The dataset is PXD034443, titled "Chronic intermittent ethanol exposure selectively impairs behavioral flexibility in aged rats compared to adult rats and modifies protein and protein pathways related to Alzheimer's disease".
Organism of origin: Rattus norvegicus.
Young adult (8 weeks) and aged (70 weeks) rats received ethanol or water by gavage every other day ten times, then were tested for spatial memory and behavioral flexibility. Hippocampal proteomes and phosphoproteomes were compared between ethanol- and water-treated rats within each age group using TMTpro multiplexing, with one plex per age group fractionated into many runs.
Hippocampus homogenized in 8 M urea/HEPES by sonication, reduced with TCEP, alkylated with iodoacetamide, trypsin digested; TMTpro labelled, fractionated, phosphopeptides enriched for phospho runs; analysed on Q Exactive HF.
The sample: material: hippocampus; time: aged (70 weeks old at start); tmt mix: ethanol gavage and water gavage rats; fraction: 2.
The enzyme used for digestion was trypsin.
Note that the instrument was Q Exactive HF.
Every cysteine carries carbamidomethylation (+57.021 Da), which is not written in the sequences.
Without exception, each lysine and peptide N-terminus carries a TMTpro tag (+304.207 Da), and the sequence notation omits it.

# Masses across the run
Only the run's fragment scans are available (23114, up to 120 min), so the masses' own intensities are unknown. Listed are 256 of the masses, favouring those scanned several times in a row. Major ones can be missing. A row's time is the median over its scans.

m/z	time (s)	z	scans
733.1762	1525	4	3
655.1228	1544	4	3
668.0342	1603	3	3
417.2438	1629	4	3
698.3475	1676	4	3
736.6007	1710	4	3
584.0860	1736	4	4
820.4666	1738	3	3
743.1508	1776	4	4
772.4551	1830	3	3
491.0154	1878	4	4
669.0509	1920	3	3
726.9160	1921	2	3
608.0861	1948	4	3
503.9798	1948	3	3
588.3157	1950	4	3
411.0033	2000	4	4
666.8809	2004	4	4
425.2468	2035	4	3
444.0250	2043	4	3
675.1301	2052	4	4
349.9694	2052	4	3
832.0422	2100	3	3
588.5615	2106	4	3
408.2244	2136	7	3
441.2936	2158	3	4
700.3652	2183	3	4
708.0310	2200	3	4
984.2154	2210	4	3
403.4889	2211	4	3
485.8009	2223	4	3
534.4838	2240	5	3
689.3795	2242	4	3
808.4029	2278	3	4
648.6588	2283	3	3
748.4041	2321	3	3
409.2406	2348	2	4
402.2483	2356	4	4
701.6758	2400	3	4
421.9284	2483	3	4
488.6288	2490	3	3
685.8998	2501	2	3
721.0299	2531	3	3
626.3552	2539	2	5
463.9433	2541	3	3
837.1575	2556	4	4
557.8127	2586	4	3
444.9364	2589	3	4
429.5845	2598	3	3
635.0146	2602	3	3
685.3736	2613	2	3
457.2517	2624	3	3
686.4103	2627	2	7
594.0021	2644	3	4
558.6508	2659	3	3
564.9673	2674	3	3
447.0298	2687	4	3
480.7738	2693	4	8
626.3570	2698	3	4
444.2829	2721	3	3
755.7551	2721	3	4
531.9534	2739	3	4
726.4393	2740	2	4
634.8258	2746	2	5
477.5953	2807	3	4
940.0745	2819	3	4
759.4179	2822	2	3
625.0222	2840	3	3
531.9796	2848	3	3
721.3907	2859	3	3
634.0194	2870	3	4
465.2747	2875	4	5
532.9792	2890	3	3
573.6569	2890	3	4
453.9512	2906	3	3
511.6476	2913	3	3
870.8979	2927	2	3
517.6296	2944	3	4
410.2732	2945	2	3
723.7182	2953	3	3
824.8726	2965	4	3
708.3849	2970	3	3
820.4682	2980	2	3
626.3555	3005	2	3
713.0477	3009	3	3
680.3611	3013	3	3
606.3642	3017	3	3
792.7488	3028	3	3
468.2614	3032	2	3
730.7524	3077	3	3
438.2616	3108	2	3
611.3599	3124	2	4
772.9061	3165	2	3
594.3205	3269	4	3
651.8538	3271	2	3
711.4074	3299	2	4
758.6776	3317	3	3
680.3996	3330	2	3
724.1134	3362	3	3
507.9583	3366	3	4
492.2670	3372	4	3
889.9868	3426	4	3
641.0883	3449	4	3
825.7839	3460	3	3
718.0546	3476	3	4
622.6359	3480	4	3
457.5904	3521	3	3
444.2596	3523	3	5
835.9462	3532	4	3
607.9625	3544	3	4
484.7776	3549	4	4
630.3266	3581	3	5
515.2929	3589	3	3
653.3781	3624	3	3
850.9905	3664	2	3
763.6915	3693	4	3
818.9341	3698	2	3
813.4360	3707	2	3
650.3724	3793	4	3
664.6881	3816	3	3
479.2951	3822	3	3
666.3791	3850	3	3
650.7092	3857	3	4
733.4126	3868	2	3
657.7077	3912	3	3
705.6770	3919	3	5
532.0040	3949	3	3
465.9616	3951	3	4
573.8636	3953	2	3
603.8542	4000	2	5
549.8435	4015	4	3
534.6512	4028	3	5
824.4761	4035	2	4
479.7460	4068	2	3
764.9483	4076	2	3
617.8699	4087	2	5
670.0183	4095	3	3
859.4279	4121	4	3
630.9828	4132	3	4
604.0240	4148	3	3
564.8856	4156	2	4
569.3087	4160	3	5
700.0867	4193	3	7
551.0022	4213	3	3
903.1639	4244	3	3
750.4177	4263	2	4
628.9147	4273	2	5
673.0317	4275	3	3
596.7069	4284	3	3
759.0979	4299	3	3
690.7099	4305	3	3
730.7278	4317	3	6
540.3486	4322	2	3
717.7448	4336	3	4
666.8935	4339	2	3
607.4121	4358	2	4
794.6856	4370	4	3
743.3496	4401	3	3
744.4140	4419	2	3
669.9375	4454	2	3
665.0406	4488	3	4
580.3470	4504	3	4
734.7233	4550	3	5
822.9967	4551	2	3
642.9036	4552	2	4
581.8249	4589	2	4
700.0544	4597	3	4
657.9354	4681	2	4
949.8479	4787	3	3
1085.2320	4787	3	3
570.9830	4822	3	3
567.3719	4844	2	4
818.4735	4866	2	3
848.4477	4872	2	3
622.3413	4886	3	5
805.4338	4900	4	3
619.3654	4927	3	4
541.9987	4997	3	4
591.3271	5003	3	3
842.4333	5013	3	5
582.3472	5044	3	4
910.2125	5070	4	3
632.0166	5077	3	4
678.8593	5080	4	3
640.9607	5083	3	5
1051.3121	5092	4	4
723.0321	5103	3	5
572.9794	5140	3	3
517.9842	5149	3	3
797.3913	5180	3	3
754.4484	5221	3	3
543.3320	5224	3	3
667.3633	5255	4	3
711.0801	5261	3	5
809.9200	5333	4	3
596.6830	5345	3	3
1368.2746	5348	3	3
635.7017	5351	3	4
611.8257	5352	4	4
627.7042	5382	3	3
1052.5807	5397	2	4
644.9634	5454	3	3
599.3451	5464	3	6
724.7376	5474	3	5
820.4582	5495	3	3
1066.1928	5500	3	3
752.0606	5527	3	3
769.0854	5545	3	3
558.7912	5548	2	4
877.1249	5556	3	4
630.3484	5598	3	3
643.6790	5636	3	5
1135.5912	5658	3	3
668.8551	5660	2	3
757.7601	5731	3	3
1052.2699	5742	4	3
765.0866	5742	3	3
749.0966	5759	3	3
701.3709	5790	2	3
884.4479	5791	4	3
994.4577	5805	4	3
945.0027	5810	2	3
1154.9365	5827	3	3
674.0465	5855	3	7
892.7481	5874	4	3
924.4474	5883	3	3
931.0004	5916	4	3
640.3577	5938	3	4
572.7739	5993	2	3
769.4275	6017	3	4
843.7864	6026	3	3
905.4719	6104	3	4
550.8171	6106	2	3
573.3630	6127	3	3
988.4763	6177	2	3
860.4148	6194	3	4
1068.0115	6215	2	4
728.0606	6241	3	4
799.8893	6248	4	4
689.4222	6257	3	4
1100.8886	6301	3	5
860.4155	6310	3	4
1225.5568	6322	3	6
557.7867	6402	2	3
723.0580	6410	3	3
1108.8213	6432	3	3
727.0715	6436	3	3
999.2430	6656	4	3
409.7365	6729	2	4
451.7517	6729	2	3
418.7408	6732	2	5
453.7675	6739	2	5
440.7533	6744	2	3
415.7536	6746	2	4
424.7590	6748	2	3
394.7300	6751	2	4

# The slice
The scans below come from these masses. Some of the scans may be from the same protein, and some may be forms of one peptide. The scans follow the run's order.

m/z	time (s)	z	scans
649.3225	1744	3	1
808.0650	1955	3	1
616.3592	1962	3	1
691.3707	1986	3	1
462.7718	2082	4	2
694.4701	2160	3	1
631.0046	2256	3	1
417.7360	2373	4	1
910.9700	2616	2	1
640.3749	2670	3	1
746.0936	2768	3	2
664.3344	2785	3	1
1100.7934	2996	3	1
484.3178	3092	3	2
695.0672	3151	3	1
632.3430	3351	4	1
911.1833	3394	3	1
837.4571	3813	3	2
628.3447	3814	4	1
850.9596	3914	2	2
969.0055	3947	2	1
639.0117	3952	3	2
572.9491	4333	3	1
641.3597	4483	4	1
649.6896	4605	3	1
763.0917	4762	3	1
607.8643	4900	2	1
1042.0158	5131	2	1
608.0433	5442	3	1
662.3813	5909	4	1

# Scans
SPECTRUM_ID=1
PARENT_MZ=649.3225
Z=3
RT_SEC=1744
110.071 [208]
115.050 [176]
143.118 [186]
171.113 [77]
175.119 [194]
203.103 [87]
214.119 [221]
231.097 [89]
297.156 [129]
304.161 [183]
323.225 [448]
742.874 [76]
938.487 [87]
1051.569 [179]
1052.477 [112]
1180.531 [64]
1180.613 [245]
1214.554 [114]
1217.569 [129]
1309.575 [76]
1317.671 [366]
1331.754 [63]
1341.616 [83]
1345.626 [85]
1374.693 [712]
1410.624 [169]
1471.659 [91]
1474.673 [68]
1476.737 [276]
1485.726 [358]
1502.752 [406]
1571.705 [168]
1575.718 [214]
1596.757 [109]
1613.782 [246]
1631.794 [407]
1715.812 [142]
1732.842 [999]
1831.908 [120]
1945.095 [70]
Fragment ions: nothing assigned
Peptide: unknown

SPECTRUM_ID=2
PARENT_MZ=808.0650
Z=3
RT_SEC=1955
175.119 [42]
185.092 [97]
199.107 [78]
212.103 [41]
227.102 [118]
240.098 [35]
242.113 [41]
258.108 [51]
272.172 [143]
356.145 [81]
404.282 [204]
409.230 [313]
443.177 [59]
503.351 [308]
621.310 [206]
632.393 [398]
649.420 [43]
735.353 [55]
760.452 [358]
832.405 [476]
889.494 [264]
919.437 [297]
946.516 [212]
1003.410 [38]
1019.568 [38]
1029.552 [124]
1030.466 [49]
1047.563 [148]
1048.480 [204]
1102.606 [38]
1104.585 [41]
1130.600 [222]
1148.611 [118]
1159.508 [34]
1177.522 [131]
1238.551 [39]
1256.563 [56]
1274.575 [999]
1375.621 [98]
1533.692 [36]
Fragment ions:
y1+	175.12
y2+	272.17
y3+	409.23
y5+	621.31
y6+	735.35
y7+	832.41
y8+	919.44
y9+	1048.48
y10+	1177.52
y11+	1274.58
y12+	1375.62
y14+	1533.69
b1+	404.28
b2+	503.35
b3+	632.39
b4+	760.45
b5+	889.49
b6+	946.52
b7+	1047.56
b8+	1148.61
y9-H2O+	1030.47
y10-H2O+	1159.51
y11-H2O+	1256.56
b7-H2O+	1029.55
b8-H2O+	1130.60
a7+	1019.57
int SP	185.09
int TP	199.11
int PN	212.10
int PE	227.10
int EQ-H2O	240.10
int EQ	258.11
int PEE	356.15
int PEES	443.18
Peptide: VVEQEGTTPEESPNPDHPR
P(correct): 99%
Source protein: Inter alpha-trypsin inhibitor, heavy chain 4 (Itih4, F7EYF5)

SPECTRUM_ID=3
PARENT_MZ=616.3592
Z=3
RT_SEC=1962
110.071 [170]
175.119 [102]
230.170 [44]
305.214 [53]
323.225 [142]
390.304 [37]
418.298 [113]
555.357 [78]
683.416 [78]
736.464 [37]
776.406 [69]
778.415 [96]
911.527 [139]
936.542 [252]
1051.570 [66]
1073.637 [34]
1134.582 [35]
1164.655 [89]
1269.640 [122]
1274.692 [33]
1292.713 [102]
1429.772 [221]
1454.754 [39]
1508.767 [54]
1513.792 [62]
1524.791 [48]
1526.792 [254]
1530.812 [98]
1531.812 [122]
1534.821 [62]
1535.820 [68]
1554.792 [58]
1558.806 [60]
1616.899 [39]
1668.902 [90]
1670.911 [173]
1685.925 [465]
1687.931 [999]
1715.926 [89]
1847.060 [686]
Fragment ions:
y1+	175.12
y3+	736.46
y5+	936.54
y6+	1051.57
y7+	1164.66
y8+	1292.71
y9+	1429.77
b1+	418.30
b2+	555.36
b3+	683.42
b5+	911.53
y8-H2O+	1274.69
a1+	390.30
prec+	1847.06
immonium H	110.07
tag ion	305.21
Peptide: LHQLDAEKER
P(correct): 99%
Source protein: Tripeptidyl-peptidase 2 (Tpp2, Q64560)

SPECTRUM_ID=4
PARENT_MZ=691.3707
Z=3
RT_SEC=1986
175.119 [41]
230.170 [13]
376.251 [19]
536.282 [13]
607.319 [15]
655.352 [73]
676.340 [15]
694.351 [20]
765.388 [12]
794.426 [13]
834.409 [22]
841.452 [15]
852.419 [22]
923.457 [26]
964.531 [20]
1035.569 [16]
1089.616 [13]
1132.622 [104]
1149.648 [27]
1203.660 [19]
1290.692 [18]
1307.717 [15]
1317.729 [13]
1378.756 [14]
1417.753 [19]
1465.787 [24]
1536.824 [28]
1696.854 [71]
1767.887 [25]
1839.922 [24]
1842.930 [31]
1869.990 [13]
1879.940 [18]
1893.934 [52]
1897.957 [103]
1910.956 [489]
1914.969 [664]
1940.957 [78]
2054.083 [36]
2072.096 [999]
Fragment ions:
y1+	175.12
y7+	655.35
y12+	1149.65
y14+	1307.72
y15+	1378.76
y16+	1465.79
y17+	1536.82
y18+	1696.85
b1+	376.25
b2+	536.28
b3+	607.32
b4+	694.35
b5+	765.39
b6+	852.42
b7+	923.46
b12+	1417.75
y8-NH3+	794.43
y10-NH3+	964.53
y11-NH3+	1035.57
y12-NH3+	1132.62
y13-NH3+	1203.66
y14-NH3+	1290.69
b4-H2O+	676.34
b6-H2O+	834.41
prec+	2072.10
Peptide: ACASASAPAGLRPGPAASR
P(correct): 99%
Source protein: KIAA0930 homolog (Kiaa0930, A0ABK0L637)

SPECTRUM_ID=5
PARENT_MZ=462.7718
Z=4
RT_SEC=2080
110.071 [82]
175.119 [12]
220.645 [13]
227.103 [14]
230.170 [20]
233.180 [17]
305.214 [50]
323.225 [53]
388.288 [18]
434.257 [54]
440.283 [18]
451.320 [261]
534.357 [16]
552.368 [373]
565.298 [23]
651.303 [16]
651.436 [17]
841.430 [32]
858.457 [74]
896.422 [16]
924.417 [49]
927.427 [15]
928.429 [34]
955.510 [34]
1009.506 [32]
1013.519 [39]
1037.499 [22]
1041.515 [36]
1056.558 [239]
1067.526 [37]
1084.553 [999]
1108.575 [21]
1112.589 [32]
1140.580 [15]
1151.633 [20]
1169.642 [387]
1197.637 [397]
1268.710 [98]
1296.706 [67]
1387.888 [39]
Fragment ions:
y1+	451.32
y2+	552.37
y3+	651.44
b1+	434.26
b2+	565.30
b4+	858.46
b5+	955.51
b6+	1084.55
b7+	1197.64
b8+	1296.71
y2-H2O+	534.36
b4-NH3+	841.43
b6-NH3+	1067.53
a6+	1056.56
a7+	1169.64
a8+	1268.71
int PE	227.10
immonium H	110.07
tag ion	305.21
Peptide: EMHRPELVTK
P(correct): 99%
Source protein: N-alpha-acetyltransferase 25, NatB auxiliary subunit (Naa25, Q6QI44)

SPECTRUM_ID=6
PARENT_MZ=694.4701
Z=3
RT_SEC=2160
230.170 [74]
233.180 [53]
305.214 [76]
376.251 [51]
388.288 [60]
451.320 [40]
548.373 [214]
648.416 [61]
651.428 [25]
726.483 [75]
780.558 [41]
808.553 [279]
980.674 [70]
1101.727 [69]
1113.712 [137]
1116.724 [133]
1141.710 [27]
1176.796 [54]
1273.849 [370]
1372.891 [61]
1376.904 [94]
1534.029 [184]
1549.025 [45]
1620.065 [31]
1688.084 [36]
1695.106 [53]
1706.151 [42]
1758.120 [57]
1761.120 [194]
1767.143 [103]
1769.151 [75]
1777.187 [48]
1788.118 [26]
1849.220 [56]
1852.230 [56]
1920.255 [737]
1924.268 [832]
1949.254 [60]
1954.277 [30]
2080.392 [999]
Fragment ions:
y1+	451.32
y2+	548.37
y3+	980.67
y5+	1176.80
y6+	1273.85
y7+	1706.15
b1+	376.25
b2+	808.55
b5+	1101.73
b6+	1534.03
a2+	780.56
int KPPV	726.48
tag ion	305.21
Peptide: AKPPVKPK
P(correct): 99%
Source protein: Tankyrase 1 binding protein 1 (Tnks1bp1, D3ZF26)

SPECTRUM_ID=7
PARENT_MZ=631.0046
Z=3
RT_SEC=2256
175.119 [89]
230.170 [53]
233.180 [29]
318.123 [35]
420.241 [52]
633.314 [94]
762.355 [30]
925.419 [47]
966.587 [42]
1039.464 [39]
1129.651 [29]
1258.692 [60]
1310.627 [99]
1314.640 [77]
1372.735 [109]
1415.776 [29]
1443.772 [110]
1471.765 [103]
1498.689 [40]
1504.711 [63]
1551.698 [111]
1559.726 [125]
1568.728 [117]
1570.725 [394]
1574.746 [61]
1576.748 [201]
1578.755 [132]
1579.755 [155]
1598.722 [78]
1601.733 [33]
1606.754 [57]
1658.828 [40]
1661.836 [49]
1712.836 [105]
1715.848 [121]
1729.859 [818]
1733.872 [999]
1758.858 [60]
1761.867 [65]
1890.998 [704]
Fragment ions:
y1+	175.12
y5+	633.31
y6+	762.36
y7+	925.42
y8+	1039.46
y9+	1471.77
b1+	420.24
b3+	966.59
b4+	1129.65
b5+	1258.69
b6+	1372.74
b7+	1443.77
y2-NH3+	318.12
a7+	1415.78
prec+	1891.00
Peptide: DKNYENALCR
P(correct): 90%
Source protein: Cytochrome c oxidase assembly protein COX19 (Cox19, D3ZIS5)

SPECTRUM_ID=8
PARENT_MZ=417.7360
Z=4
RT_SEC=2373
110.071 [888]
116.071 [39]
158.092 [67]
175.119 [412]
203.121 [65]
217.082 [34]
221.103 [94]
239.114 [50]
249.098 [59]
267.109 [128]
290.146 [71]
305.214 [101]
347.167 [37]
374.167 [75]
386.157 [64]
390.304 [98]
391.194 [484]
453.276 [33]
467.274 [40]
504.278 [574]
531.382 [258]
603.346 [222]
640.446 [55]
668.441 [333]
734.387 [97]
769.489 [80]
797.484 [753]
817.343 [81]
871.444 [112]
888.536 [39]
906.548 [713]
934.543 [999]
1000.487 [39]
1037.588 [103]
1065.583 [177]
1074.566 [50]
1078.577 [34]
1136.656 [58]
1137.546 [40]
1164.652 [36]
Fragment ions:
y1+	175.12
y2+	290.15
y3+	391.19
y4+	504.28
y5+	603.35
y6+	734.39
y7+	871.44
y8+	1000.49
y9+	1137.55
b2+	531.38
b3+	668.44
b4+	797.48
b5+	934.54
b6+	1065.58
b7+	1164.65
y1-NH3+	158.09
y3-NH3+	374.17
a1+	390.30
a3+	640.45
a4+	769.49
a5+	906.55
a6+	1037.59
a7+	1136.66
int TD	217.08
int HE-CO	239.11
int HE-H2O	249.10
int HE	267.11
immonium H	110.07
tag ion	305.21
Peptide: LIHEHMVITDR
P(correct): 99%
Source protein: Integral membrane protein 2B (Itm2b, Q5XIE8)

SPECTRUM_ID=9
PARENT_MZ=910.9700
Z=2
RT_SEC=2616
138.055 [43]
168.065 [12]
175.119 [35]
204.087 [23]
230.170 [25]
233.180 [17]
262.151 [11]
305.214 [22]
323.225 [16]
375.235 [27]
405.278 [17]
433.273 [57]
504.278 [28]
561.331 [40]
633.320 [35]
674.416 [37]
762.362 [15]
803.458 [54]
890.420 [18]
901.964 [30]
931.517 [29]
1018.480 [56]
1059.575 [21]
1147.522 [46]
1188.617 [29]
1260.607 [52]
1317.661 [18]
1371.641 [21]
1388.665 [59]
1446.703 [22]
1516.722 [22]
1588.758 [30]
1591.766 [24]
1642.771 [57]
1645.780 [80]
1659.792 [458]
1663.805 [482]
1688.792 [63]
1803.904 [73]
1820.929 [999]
Fragment ions:
y1+	175.12
y2+	262.15
y3+	375.24
y4+	504.28
y5+	633.32
y6+	762.36
y7+	890.42
y8+	1018.48
y9+	1147.52
y10+	1260.61
y11+	1388.67
b1+	433.27
b2+	561.33
b3+	674.42
b4+	803.46
b5+	931.52
b6+	1059.58
b7+	1188.62
b8+	1317.66
b9+	1446.70
y11-NH3+	1371.64
a1+	405.28
prec-H2O++	901.96
prec+	1820.93
tag ion	305.21
Peptide: QQLEQQEEELSR
P(correct): 99%
Source protein: Kinesin-like protein (Kifc2, A0A0G2K857)

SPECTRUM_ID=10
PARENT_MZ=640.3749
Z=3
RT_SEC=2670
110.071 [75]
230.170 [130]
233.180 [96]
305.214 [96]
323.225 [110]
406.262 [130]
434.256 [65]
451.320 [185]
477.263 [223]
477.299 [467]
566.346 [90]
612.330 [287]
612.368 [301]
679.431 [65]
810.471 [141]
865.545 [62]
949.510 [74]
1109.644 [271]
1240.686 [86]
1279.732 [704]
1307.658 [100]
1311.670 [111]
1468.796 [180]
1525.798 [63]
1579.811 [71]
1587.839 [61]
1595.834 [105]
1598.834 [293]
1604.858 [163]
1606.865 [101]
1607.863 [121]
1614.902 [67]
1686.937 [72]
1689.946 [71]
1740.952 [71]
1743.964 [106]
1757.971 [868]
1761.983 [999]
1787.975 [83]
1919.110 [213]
Fragment ions:
y1+	451.32
y2+	566.35
y3+	679.43
y4+	810.47
b1+	434.26
b4+	1109.64
b5+	1240.69
b7+	1468.80
b5-NH3++	612.33
a1+	406.26
prec+	1919.11
tag ion	305.21
Peptide: EKQDMLDK
P(correct): 99%
Source protein: DNA repair protein SWI5 homolog (Swi5, Q63ZV7)

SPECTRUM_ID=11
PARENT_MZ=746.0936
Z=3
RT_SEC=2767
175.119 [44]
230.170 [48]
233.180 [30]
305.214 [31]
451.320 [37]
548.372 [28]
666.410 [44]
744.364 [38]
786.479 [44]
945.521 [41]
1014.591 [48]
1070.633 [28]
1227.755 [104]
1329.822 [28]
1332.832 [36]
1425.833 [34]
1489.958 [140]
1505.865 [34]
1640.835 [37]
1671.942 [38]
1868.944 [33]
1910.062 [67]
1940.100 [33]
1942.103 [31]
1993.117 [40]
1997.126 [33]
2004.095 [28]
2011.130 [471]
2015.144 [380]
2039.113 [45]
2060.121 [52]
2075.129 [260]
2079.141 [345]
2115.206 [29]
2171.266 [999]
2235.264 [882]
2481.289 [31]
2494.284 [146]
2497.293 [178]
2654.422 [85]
Fragment ions:
y1+	451.32
y4+	666.41
y6+	1227.76
y10+	1671.94
b6-CH4SO+	945.52
tag ion	305.21
Peptide: M[Oxidation]ISEIDKEGTGK
P(correct): 90%
Source protein: Centrin 2 (Cetn2, G3V9W0)

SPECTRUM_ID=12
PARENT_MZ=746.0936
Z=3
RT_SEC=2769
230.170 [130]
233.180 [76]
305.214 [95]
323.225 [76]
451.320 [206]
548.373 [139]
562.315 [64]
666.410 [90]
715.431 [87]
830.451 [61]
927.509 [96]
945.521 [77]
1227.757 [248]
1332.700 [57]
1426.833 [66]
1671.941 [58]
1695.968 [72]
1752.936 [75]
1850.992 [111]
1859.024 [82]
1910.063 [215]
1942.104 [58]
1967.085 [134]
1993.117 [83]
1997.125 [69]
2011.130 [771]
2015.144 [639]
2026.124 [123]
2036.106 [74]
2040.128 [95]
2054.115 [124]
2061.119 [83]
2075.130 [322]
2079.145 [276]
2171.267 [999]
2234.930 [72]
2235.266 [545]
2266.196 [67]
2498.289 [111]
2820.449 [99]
The same precursor as scan 11 and at about the same time. Recurring here: that scan's y1+, y4+, y6+ and y10+.
Fragment ions:
y1+	451.32
y4+	666.41
y6+	1227.76
y10+	1671.94
b6-CH4SO+	945.52
tag ion	305.21
Peptide: M[Oxidation]ISEIDKEGTGK
P(correct): 90%
Source protein: Centrin 2 (Cetn2, G3V9W0)

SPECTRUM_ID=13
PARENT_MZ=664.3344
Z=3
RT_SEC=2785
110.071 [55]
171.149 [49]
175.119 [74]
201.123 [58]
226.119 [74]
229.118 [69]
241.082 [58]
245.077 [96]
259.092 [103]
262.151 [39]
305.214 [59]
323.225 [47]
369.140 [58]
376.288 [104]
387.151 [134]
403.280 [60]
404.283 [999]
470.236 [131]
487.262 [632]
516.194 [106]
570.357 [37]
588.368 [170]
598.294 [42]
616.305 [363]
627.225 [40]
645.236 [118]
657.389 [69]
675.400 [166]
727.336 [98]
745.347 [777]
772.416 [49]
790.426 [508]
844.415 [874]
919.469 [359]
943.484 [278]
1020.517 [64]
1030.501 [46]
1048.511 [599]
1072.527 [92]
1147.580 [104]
Fragment ions:
y1+	175.12
y2+	262.15
y4+	487.26
y5+	616.31
y6+	745.35
y7+	844.42
y8+	943.48
y9+	1072.53
b1+	404.28
b3+	588.37
b4+	675.40
b5+	790.43
b6+	919.47
b7+	1048.51
b8+	1147.58
y4-NH3+	470.24
y5-H2O+	598.29
y6-H2O+	727.34
b3-H2O+	570.36
b4-H2O+	657.39
b5-H2O+	772.42
b7-H2O+	1030.50
a1+	376.29
a7+	1020.52
int EV-CO	201.12
int PQ	226.12
int EV	229.12
int EE-H2O	241.08
int DE	245.08
int EE	259.09
int PSSD	387.15
int PSSDE	516.19
int PSSDEE	645.24
tag ion	305.21
Peptide: VPSSDEEVVEEPQSR
P(correct): 99%
Source protein: Tankyrase 1 binding protein 1 (Tnks1bp1, D3ZF26)

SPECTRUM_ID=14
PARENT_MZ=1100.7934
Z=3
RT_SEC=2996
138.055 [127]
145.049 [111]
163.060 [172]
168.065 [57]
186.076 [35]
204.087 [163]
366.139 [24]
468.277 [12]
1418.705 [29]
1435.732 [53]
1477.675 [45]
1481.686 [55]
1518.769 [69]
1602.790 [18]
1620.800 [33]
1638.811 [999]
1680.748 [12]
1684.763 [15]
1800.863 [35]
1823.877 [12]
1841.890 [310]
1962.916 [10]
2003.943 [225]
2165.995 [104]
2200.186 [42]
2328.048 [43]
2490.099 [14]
Fragment ions: nothing assigned
Peptide: none found

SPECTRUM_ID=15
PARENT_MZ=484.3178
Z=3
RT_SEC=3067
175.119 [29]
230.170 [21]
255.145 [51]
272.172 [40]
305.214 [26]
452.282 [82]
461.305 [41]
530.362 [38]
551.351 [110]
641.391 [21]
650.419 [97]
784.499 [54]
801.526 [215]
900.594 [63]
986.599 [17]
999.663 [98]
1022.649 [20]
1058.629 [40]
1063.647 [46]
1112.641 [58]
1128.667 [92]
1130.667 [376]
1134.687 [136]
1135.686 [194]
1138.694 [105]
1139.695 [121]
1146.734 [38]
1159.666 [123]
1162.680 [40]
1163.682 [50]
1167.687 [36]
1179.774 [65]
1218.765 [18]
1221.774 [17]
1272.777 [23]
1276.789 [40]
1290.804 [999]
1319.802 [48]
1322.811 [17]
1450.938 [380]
Fragment ions:
y1+	175.12
y2+	272.17
y4+	801.53
y5+	900.59
y6+	999.66
b1+	452.28
b2+	551.35
b3+	650.42
b5+	1179.77
y2-NH3+	255.15
y4-NH3+	784.50
prec+	1450.94
tag ion	305.21
Peptide: FVVPKPR
P(correct): 99%
Source protein: Solute carrier family 25 member 3 (Slc25a3, P16036)

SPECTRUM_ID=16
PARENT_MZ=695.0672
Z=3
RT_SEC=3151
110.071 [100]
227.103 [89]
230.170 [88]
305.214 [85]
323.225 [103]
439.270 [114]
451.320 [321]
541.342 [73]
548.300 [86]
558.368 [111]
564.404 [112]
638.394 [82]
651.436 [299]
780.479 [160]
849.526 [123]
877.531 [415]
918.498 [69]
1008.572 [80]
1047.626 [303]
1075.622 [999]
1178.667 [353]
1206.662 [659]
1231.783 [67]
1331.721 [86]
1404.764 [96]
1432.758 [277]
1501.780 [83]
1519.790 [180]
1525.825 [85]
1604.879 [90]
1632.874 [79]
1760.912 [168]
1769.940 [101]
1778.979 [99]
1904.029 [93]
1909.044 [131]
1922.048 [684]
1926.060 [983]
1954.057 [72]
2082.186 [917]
Fragment ions:
y1+	451.32
y2+	564.40
y3+	651.44
y4+	780.48
y5+	877.53
y5++	439.27
y6+	1008.57
y9+	1331.72
y11+	1525.83
b2+	558.37
b5+	849.53
b7+	1075.62
b8+	1206.66
b10+	1432.76
b11+	1519.79
b12+	1632.87
b2-NH3+	541.34
b3-NH3+	638.39
b11-H2O+	1501.78
a7+	1047.63
a8+	1178.67
a10+	1404.76
a12+	1604.88
int PE	227.10
tag ion	305.21
Peptide: PRPPPPEMPESLK
P(correct): 99%
Source protein: Solute carrier family 25 member 3 (Slc25a3, P16036)

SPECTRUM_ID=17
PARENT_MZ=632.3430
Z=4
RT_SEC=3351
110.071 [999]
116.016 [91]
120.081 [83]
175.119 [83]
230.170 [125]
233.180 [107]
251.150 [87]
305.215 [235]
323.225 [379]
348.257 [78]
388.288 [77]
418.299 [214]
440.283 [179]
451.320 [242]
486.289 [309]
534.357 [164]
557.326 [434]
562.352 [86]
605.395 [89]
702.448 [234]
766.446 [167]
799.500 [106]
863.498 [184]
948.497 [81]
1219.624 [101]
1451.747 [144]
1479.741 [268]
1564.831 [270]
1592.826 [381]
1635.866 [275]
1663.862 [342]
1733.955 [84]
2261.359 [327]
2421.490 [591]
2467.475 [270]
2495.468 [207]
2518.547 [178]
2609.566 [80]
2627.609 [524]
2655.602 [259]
Fragment ions:
y1+	451.32
y4+	766.45
y5+	863.50
b3+	562.35
b7+	948.50
b9+	1219.62
b11+	1479.74
b12+	1592.83
b13+	1663.86
y3-CH4SO+	605.40
y4-CH4SO+	702.45
y5-CH4SO+	799.50
a3+	534.36
a11+	1451.75
a12+	1564.83
a13+	1635.87
tag ion	305.22
Peptide: SIGAAEDDRPYLAPPAM[Oxidation]K
P(correct): 90%
Source protein: SH3 and multiple ankyrin repeat domains protein 1 (Shank1, Q9WV48)

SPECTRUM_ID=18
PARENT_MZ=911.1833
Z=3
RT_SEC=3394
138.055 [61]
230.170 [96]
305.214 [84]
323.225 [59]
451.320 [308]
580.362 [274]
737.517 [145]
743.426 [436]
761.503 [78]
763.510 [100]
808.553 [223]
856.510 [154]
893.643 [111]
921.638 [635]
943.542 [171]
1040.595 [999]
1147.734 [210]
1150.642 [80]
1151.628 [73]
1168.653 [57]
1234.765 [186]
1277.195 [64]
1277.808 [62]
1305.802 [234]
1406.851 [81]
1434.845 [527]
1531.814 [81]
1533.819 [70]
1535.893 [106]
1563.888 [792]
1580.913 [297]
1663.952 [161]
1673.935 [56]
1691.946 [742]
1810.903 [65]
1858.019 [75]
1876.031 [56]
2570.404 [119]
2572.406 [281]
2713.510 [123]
Fragment ions:
y1+	451.32
y2+	580.36
y3+	743.43
y4+	856.51
y5+	943.54
y6+	1040.60
y7+	1168.65
y13+	1810.90
b1+	737.52
b2+	808.55
b3+	921.64
b5+	1147.73
b6+	1234.77
b7+	1305.80
b8+	1434.85
b9+	1563.89
b10+	1691.95
b12+	1876.03
y7-H2O+	1150.64
y7-NH3+	1151.63
b10-H2O+	1673.94
b12-H2O+	1858.02
a3+	893.64
a7+	1277.81
a8+	1406.85
a9+	1535.89
a10+	1663.95
tag ion	305.21
Peptide: KALPESAEEQPSLYEK
P(correct): 99%
Source protein: Novel acetylcholine receptor chaperone (Tmem35a, Q6JAM9)

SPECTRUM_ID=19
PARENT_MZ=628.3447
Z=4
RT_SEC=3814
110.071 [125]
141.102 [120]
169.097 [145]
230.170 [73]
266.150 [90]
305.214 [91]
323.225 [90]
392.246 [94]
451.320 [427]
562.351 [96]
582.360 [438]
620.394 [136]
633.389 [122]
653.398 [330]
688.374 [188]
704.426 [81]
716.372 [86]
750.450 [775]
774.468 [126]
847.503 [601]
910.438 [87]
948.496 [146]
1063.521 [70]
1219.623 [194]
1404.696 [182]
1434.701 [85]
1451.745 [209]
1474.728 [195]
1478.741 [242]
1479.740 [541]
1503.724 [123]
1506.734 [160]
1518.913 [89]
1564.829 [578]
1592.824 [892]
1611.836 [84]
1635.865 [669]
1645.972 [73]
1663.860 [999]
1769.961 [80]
Compared with scan 17, the neutral mass is about 15.99 Da lighter. The peaks in common include scan 17's b3+, b7+, b9+, b11+, b12+, b13+ and y1+. Moved by the same mass: scan 17's y4+ to 750.45, y5+ to 847.50.
Fragment ions:
y1+	451.32
y2+	582.36
y3+	653.40
y4+	750.45
y5+	847.50
b1+	392.25
b3+	562.35
b4+	633.39
b5+	704.43
b7+	948.50
b8+	1063.52
b9+	1219.62
b11+	1479.74
b12+	1592.82
b13+	1663.86
a11+	1451.75
a12+	1564.83
a13+	1635.87
int AP-CO	141.10
int AP	169.10
int APP	266.15
tag ion	305.21
Peptide: SIGAAEDDRPYLAPPAMK
P(correct): 99%
Source protein: SH3 and multiple ankyrin repeat domains protein 1 (Shank1, Q9WV48)

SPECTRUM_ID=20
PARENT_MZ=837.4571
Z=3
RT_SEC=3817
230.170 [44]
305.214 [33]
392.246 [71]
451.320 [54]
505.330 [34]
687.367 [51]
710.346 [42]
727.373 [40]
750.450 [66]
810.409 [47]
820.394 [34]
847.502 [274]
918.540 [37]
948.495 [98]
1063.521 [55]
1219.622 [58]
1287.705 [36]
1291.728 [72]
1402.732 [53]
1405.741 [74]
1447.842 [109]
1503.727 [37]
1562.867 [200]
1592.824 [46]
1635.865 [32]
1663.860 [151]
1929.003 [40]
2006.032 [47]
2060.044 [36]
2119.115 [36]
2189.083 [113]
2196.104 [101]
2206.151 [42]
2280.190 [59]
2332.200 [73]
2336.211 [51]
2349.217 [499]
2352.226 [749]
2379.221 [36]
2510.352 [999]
Same neutral mass as scan 19, at another charge and at about the same time. The peaks in common include scan 19's b7+, b8+, b9+, b12+, b13+, y1+, y4+ and y5+.
Fragment ions:
y1+	451.32
y4+	750.45
y5+	847.50
y6+	918.54
y9+	1291.73
y10+	1447.84
y11+	1562.87
y16+	2006.03
y17+	2119.12
b1+	392.25
b2+	505.33
b7+	948.50
b8+	1063.52
b9+	1219.62
b12+	1592.82
b13+	1663.86
b16+	1929.00
b17+	2060.04
a13+	1635.87
prec+	2510.35
tag ion	305.21
Peptide: SIGAAEDDRPYLAPPAMK
P(correct): 99%
Source protein: SH3 and multiple ankyrin repeat domains protein 1 (Shank1, Q9WV48)

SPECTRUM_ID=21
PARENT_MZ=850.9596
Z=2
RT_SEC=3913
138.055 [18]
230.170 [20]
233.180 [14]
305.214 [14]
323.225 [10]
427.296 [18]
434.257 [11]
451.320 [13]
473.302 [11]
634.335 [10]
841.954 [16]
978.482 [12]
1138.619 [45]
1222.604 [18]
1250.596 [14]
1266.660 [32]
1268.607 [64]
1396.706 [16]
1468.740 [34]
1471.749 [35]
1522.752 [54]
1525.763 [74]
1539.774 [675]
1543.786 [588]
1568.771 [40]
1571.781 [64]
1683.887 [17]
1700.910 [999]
Fragment ions: nothing assigned
Peptide: not identified

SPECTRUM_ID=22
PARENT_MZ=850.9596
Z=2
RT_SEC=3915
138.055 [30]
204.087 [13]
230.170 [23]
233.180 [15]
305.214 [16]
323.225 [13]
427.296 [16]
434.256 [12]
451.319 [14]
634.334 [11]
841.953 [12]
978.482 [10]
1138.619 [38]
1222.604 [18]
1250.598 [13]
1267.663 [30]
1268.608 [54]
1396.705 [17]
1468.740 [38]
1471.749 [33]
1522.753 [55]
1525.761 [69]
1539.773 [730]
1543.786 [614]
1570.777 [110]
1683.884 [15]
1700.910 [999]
Fragment ions: nothing assigned
Peptide: no peptide assigned

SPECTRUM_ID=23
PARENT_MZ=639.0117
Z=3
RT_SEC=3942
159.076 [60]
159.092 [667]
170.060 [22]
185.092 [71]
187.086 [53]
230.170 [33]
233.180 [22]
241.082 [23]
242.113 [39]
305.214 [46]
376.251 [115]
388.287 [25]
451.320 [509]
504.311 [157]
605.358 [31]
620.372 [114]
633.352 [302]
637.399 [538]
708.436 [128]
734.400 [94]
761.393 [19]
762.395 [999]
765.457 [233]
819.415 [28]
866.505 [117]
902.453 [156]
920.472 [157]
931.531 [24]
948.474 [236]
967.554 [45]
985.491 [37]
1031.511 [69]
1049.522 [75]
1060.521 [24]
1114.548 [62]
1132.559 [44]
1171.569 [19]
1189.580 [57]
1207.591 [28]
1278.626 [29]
Fragment ions:
y1+	451.32
y2+	637.40
y3+	708.44
y4+	765.46
y5+	866.51
y6+	967.55
b1+	376.25
b2+	504.31
b3+	633.35
b4+	762.40
b5+	948.47
b6+	1049.52
b8+	1207.59
b9+	1278.63
y2-NH3+	620.37
y10-H2O++	761.39
b6-H2O+	1031.51
b7-H2O+	1132.56
b8-H2O+	1189.58
a3+	605.36
a4+	734.40
int TG	159.08
immonium W	159.09
tag ion	305.21
Peptide: AQEEWTTGAWK
P(correct): 99%
Source protein: Secretory carrier-associated membrane protein 5 (Scamp5, Q9JKE3)

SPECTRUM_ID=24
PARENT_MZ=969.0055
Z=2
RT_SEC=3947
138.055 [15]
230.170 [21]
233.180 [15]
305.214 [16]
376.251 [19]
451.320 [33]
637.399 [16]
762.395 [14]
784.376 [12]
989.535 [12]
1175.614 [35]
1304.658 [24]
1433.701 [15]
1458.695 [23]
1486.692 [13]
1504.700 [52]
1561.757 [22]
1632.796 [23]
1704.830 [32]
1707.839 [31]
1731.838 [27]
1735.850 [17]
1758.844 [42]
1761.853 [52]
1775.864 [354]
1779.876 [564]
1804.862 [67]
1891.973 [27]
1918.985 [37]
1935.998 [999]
Fragment ions: nothing assigned
Peptide: no confident match

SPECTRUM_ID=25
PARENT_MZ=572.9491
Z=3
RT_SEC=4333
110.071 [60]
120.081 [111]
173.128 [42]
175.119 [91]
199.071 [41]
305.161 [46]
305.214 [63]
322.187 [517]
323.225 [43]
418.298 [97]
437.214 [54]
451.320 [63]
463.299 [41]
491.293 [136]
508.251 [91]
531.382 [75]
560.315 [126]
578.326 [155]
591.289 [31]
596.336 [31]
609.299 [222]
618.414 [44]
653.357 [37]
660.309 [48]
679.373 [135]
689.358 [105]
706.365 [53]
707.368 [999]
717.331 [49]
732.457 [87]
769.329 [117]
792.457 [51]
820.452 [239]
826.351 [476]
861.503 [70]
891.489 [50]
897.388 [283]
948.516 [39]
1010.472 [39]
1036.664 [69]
Fragment ions:
y1+	175.12
y2+	322.19
y3+	437.21
y4+	508.25
y5+	609.30
y6+	769.33
y7+	826.35
y8+	897.39
y9+	1010.47
b1+	491.29
b2+	578.33
b3+	707.37
b4+	820.45
b5+	891.49
b6+	948.52
y2-NH3+	305.16
y5-H2O+	591.29
b2-H2O+	560.32
b3-H2O+	689.36
a1+	463.30
a3+	679.37
a4+	792.46
immonium F	120.08
tag ion	305.21
Peptide: WSELAGCTADFR
P(correct): 99%
Source protein: Lman2 protein (Lman2, B0BNG3)

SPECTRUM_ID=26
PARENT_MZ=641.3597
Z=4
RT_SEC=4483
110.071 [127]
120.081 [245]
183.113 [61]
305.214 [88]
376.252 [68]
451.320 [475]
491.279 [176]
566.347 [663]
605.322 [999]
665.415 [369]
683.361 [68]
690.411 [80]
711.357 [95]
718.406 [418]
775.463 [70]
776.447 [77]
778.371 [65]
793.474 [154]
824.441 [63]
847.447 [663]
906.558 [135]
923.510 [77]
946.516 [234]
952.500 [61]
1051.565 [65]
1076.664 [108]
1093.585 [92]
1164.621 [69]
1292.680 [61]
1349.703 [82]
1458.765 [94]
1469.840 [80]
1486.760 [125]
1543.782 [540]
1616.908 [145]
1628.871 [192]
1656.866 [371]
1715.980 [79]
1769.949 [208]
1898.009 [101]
Fragment ions:
y1+	451.32
y2+	566.35
y3+	665.42
y4+	793.47
y5+	906.56
y7+	1076.66
y11+	1469.84
y12+	1616.91
y13+	1715.98
b1+	376.25
b2+	491.28
b3+	605.32
b4+	718.41
b5+	847.45
b6+	946.52
b7+	1093.59
b8+	1164.62
b9+	1292.68
b10+	1349.70
b11+	1486.76
b12+	1543.78
b13+	1656.87
b14+	1769.95
b15+	1898.01
y4-H2O+	775.46
y4-NH3+	776.45
a4+	690.41
a11+	1458.77
a13+	1628.87
immonium H	110.07
immonium F	120.08
tag ion	305.21
Peptide: ADNIEVFAQGHGIIQVDK
P(correct): 99%
Source protein: Tripeptidyl-peptidase 2 (Tpp2, Q64560)

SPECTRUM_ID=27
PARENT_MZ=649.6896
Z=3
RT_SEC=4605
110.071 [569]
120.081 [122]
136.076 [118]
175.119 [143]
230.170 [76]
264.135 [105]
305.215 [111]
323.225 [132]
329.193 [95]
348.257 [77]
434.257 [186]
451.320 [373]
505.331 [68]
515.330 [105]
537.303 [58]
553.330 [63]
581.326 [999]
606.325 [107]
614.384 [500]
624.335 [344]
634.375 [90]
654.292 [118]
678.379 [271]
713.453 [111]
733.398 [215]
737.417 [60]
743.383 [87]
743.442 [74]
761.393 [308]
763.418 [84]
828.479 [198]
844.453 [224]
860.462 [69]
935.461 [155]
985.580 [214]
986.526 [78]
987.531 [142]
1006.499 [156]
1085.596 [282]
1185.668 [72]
Fragment ions:
y1+	451.32
y2+	614.38
y3+	713.45
y4+	828.48
b1+	434.26
b2+	581.33
b3+	678.38
b5+	935.46
b6+	1006.50
a2+	553.33
int PPCAID	654.29
immonium F	120.08
immonium Y	136.08
tag ion	305.22
Peptide: EFPPCAIDVYK
P(correct): 99%
Source protein: Aspartoacylase (Aspa, Q9R1T5)

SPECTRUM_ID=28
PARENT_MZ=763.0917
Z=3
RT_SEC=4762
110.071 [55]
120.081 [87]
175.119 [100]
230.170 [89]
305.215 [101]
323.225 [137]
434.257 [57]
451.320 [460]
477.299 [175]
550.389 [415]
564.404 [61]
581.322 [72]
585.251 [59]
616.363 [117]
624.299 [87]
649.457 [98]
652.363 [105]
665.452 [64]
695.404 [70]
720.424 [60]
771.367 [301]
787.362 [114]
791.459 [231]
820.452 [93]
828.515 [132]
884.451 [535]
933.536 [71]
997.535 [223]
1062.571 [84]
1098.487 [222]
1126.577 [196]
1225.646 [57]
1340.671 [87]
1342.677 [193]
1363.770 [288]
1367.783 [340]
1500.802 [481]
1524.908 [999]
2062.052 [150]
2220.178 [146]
Fragment ions:
y1+	451.32
y2+	550.39
y3+	649.46
b3+	624.30
b4+	771.37
b5+	884.45
b6+	997.54
b7+	1126.58
b8+	1225.65
b5-CH4SO+	820.45
b6-CH4SO+	933.54
immonium F	120.08
tag ion	305.22
Peptide: M[Oxidation]GDFLIEVNGQNVVK
P(correct): 99%
Source protein: SH3 and multiple ankyrin repeat domains protein 1 (Shank1, Q9WV48)

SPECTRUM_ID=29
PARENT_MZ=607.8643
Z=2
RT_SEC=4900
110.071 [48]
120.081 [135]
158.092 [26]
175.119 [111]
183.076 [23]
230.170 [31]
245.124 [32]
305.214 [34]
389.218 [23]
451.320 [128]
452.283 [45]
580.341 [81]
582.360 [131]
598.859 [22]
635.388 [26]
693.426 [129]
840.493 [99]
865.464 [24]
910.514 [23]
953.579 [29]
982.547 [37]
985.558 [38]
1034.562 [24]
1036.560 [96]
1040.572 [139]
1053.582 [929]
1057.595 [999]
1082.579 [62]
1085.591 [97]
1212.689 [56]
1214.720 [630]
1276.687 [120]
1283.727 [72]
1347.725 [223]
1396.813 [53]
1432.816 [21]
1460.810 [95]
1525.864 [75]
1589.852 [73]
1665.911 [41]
Fragment ions:
y1+	175.12
y5+	635.39
b1+	452.28
b2+	580.34
b3+	693.43
b4+	840.49
b5+	953.58
y1-NH3+	158.09
y2-NH3+	245.12
prec-H2O++	598.86
prec+	1214.72
immonium F	120.08
tag ion	305.21
Peptide: FQLFLSR
P(correct): 90%
Source protein: Fatty acid desaturase 6 (Fads6, D3ZEE9)

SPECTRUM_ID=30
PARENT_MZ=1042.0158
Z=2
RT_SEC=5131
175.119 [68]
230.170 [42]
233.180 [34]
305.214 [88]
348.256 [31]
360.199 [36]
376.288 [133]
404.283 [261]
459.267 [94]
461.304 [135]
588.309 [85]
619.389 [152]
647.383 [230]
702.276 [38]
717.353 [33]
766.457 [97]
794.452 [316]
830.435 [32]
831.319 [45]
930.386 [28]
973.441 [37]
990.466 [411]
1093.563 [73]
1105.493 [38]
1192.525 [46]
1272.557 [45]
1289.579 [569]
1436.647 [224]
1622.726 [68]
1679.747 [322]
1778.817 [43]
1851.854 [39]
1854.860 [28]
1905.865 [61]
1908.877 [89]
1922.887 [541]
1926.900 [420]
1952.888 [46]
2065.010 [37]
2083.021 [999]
Fragment ions:
y1+	175.12
y3+	360.20
y4+	459.27
y5+	588.31
y6+	717.35
y7+	830.44
y8+	990.47
y9+	1105.49
y10+	1192.53
y11+	1289.58
y12+	1436.65
y13+	1622.73
y14+	1679.75
b1+	404.28
b2+	461.30
b3+	647.38
b4+	794.45
b7+	1093.56
y8-NH3+	973.44
y11-NH3+	1272.56
a1+	376.29
a3+	619.39
a4+	766.46
prec+	2083.02
int PSDCLE	702.28
tag ion	305.21
Peptide: VGWFPSDCLEEVANR
P(correct): 99%
Source protein: SH3 and multiple ankyrin repeat domains protein 1 (Shank1, Q9WV48)

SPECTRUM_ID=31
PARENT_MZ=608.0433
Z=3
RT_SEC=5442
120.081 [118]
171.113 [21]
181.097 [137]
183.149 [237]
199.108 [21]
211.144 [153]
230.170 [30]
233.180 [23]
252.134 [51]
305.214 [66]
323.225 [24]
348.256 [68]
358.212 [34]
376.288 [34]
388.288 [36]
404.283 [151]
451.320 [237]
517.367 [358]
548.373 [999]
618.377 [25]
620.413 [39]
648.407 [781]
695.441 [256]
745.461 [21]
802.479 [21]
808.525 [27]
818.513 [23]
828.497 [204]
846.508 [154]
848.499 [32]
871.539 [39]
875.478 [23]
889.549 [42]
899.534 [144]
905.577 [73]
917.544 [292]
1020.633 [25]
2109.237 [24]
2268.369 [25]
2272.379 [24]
Fragment ions:
y1+	451.32
y2+	548.37
y3+	695.44
y4+	808.53
y5+	905.58
b1+	404.28
b2+	517.37
b3+	648.41
b4+	745.46
b5+	846.51
b6+	917.54
b5-H2O+	828.50
b6-H2O+	899.53
a1+	376.29
a3+	620.41
a5+	818.51
a6+	889.55
int PT-CO	171.11
int PT-H2O	181.10
int PI-CO	183.15
int PT	199.11
int PI	211.14
int PIF	358.21
immonium F	120.08
tag ion	305.21
Peptide: VLMPTAPIFPK
P(correct): 99%
Source protein: Ankyrin repeat domain 34B (Ankrd34b, D3ZKP1)

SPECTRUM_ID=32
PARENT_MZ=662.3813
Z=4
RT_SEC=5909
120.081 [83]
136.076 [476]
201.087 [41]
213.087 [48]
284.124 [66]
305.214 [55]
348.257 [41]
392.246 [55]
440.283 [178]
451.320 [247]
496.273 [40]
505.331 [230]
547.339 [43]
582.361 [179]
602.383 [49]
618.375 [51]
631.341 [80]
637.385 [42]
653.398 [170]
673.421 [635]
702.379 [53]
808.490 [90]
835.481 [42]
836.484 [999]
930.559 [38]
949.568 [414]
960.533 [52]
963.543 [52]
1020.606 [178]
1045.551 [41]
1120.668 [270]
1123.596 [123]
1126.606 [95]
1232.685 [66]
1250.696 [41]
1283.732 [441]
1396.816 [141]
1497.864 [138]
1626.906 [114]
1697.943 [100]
Fragment ions: nothing assigned
Peptide: unknown

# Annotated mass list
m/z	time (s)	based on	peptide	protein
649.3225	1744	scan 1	unknown	-
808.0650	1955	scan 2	VVEQEGTTPEESPNPDHPR	Itih4
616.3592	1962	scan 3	LHQLDAEKER	Tpp2
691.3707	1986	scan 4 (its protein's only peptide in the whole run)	ACASASAPAGLRPGPAASR	KIAA0930 homolog (A0ABK0L637) (rests on one peptide)
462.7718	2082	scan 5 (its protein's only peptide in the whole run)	EMHRPELVTK	Naa25 (rests on one peptide)
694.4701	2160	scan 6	AKPPVKPK	Tnks1bp1
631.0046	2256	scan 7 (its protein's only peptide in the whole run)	DKNYENALCR	Cox19 (rests on one peptide)
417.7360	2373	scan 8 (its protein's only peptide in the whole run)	LIHEHMVITDR	Itm2b (rests on one peptide)
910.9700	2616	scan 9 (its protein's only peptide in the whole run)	QQLEQQEEELSR	Kifc2 (rests on one peptide)
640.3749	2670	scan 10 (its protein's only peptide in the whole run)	EKQDMLDK	Swi5 (rests on one peptide)
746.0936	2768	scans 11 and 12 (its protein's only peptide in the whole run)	M[Oxidation]ISEIDKEGTGK	Cetn2 (rests on one peptide)
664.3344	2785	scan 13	VPSSDEEVVEEPQSR	Tnks1bp1
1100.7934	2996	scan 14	unknown	-
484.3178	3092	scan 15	FVVPKPR	Slc25a3
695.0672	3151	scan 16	PRPPPPEMPESLK	Slc25a3
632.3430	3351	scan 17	SIGAAEDDRPYLAPPAM[Oxidation]K	Shank1
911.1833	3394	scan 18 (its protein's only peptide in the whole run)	KALPESAEEQPSLYEK	Tmem35a (rests on one peptide)
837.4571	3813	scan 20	SIGAAEDDRPYLAPPAMK	Shank1
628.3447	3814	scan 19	SIGAAEDDRPYLAPPAMK	Shank1
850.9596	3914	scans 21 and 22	unknown	-
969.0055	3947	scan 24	unknown	-
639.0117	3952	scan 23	AQEEWTTGAWK	Scamp5
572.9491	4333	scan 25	WSELAGCTADFR	Lman2
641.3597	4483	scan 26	ADNIEVFAQGHGIIQVDK	Tpp2
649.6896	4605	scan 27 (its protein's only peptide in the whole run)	EFPPCAIDVYK	Aspa (rests on one peptide)
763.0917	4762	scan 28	M[Oxidation]GDFLIEVNGQNVVK	Shank1
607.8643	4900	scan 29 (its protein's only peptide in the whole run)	FQLFLSR	Fads6 (rests on one peptide)
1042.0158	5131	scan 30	VGWFPSDCLEEVANR	Shank1
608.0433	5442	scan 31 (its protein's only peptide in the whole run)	VLMPTAPIFPK	Ankrd34b (rests on one peptide)
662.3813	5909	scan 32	unknown	-

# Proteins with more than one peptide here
- Scans 3 and 26: 2 peptides of Tripeptidyl-peptidase 2 (Tpp2, Q64560). These scans cover residues 489-506 and 1060-1069 of its 1249 residues.
- Scans 6 and 13: 2 peptides of Tankyrase 1 binding protein 1 (Tnks1bp1, D3ZF26). These scans cover residues 36-43 and 1594-1608 of its 1705 residues.
- Scans 15 and 16: 2 peptides of Solute carrier family 25 member 3 (Slc25a3, P16036). These scans cover residues 242-248 and 337-349 of its 356 residues.
- Scans 17, 19, 20, 28 and 30: 3 peptides of SH3 and multiple ankyrin repeat domains protein 1 (Shank1, Q9WV48). These scans cover residues 600-614, 718-732 and 898-915 of its 2167 residues.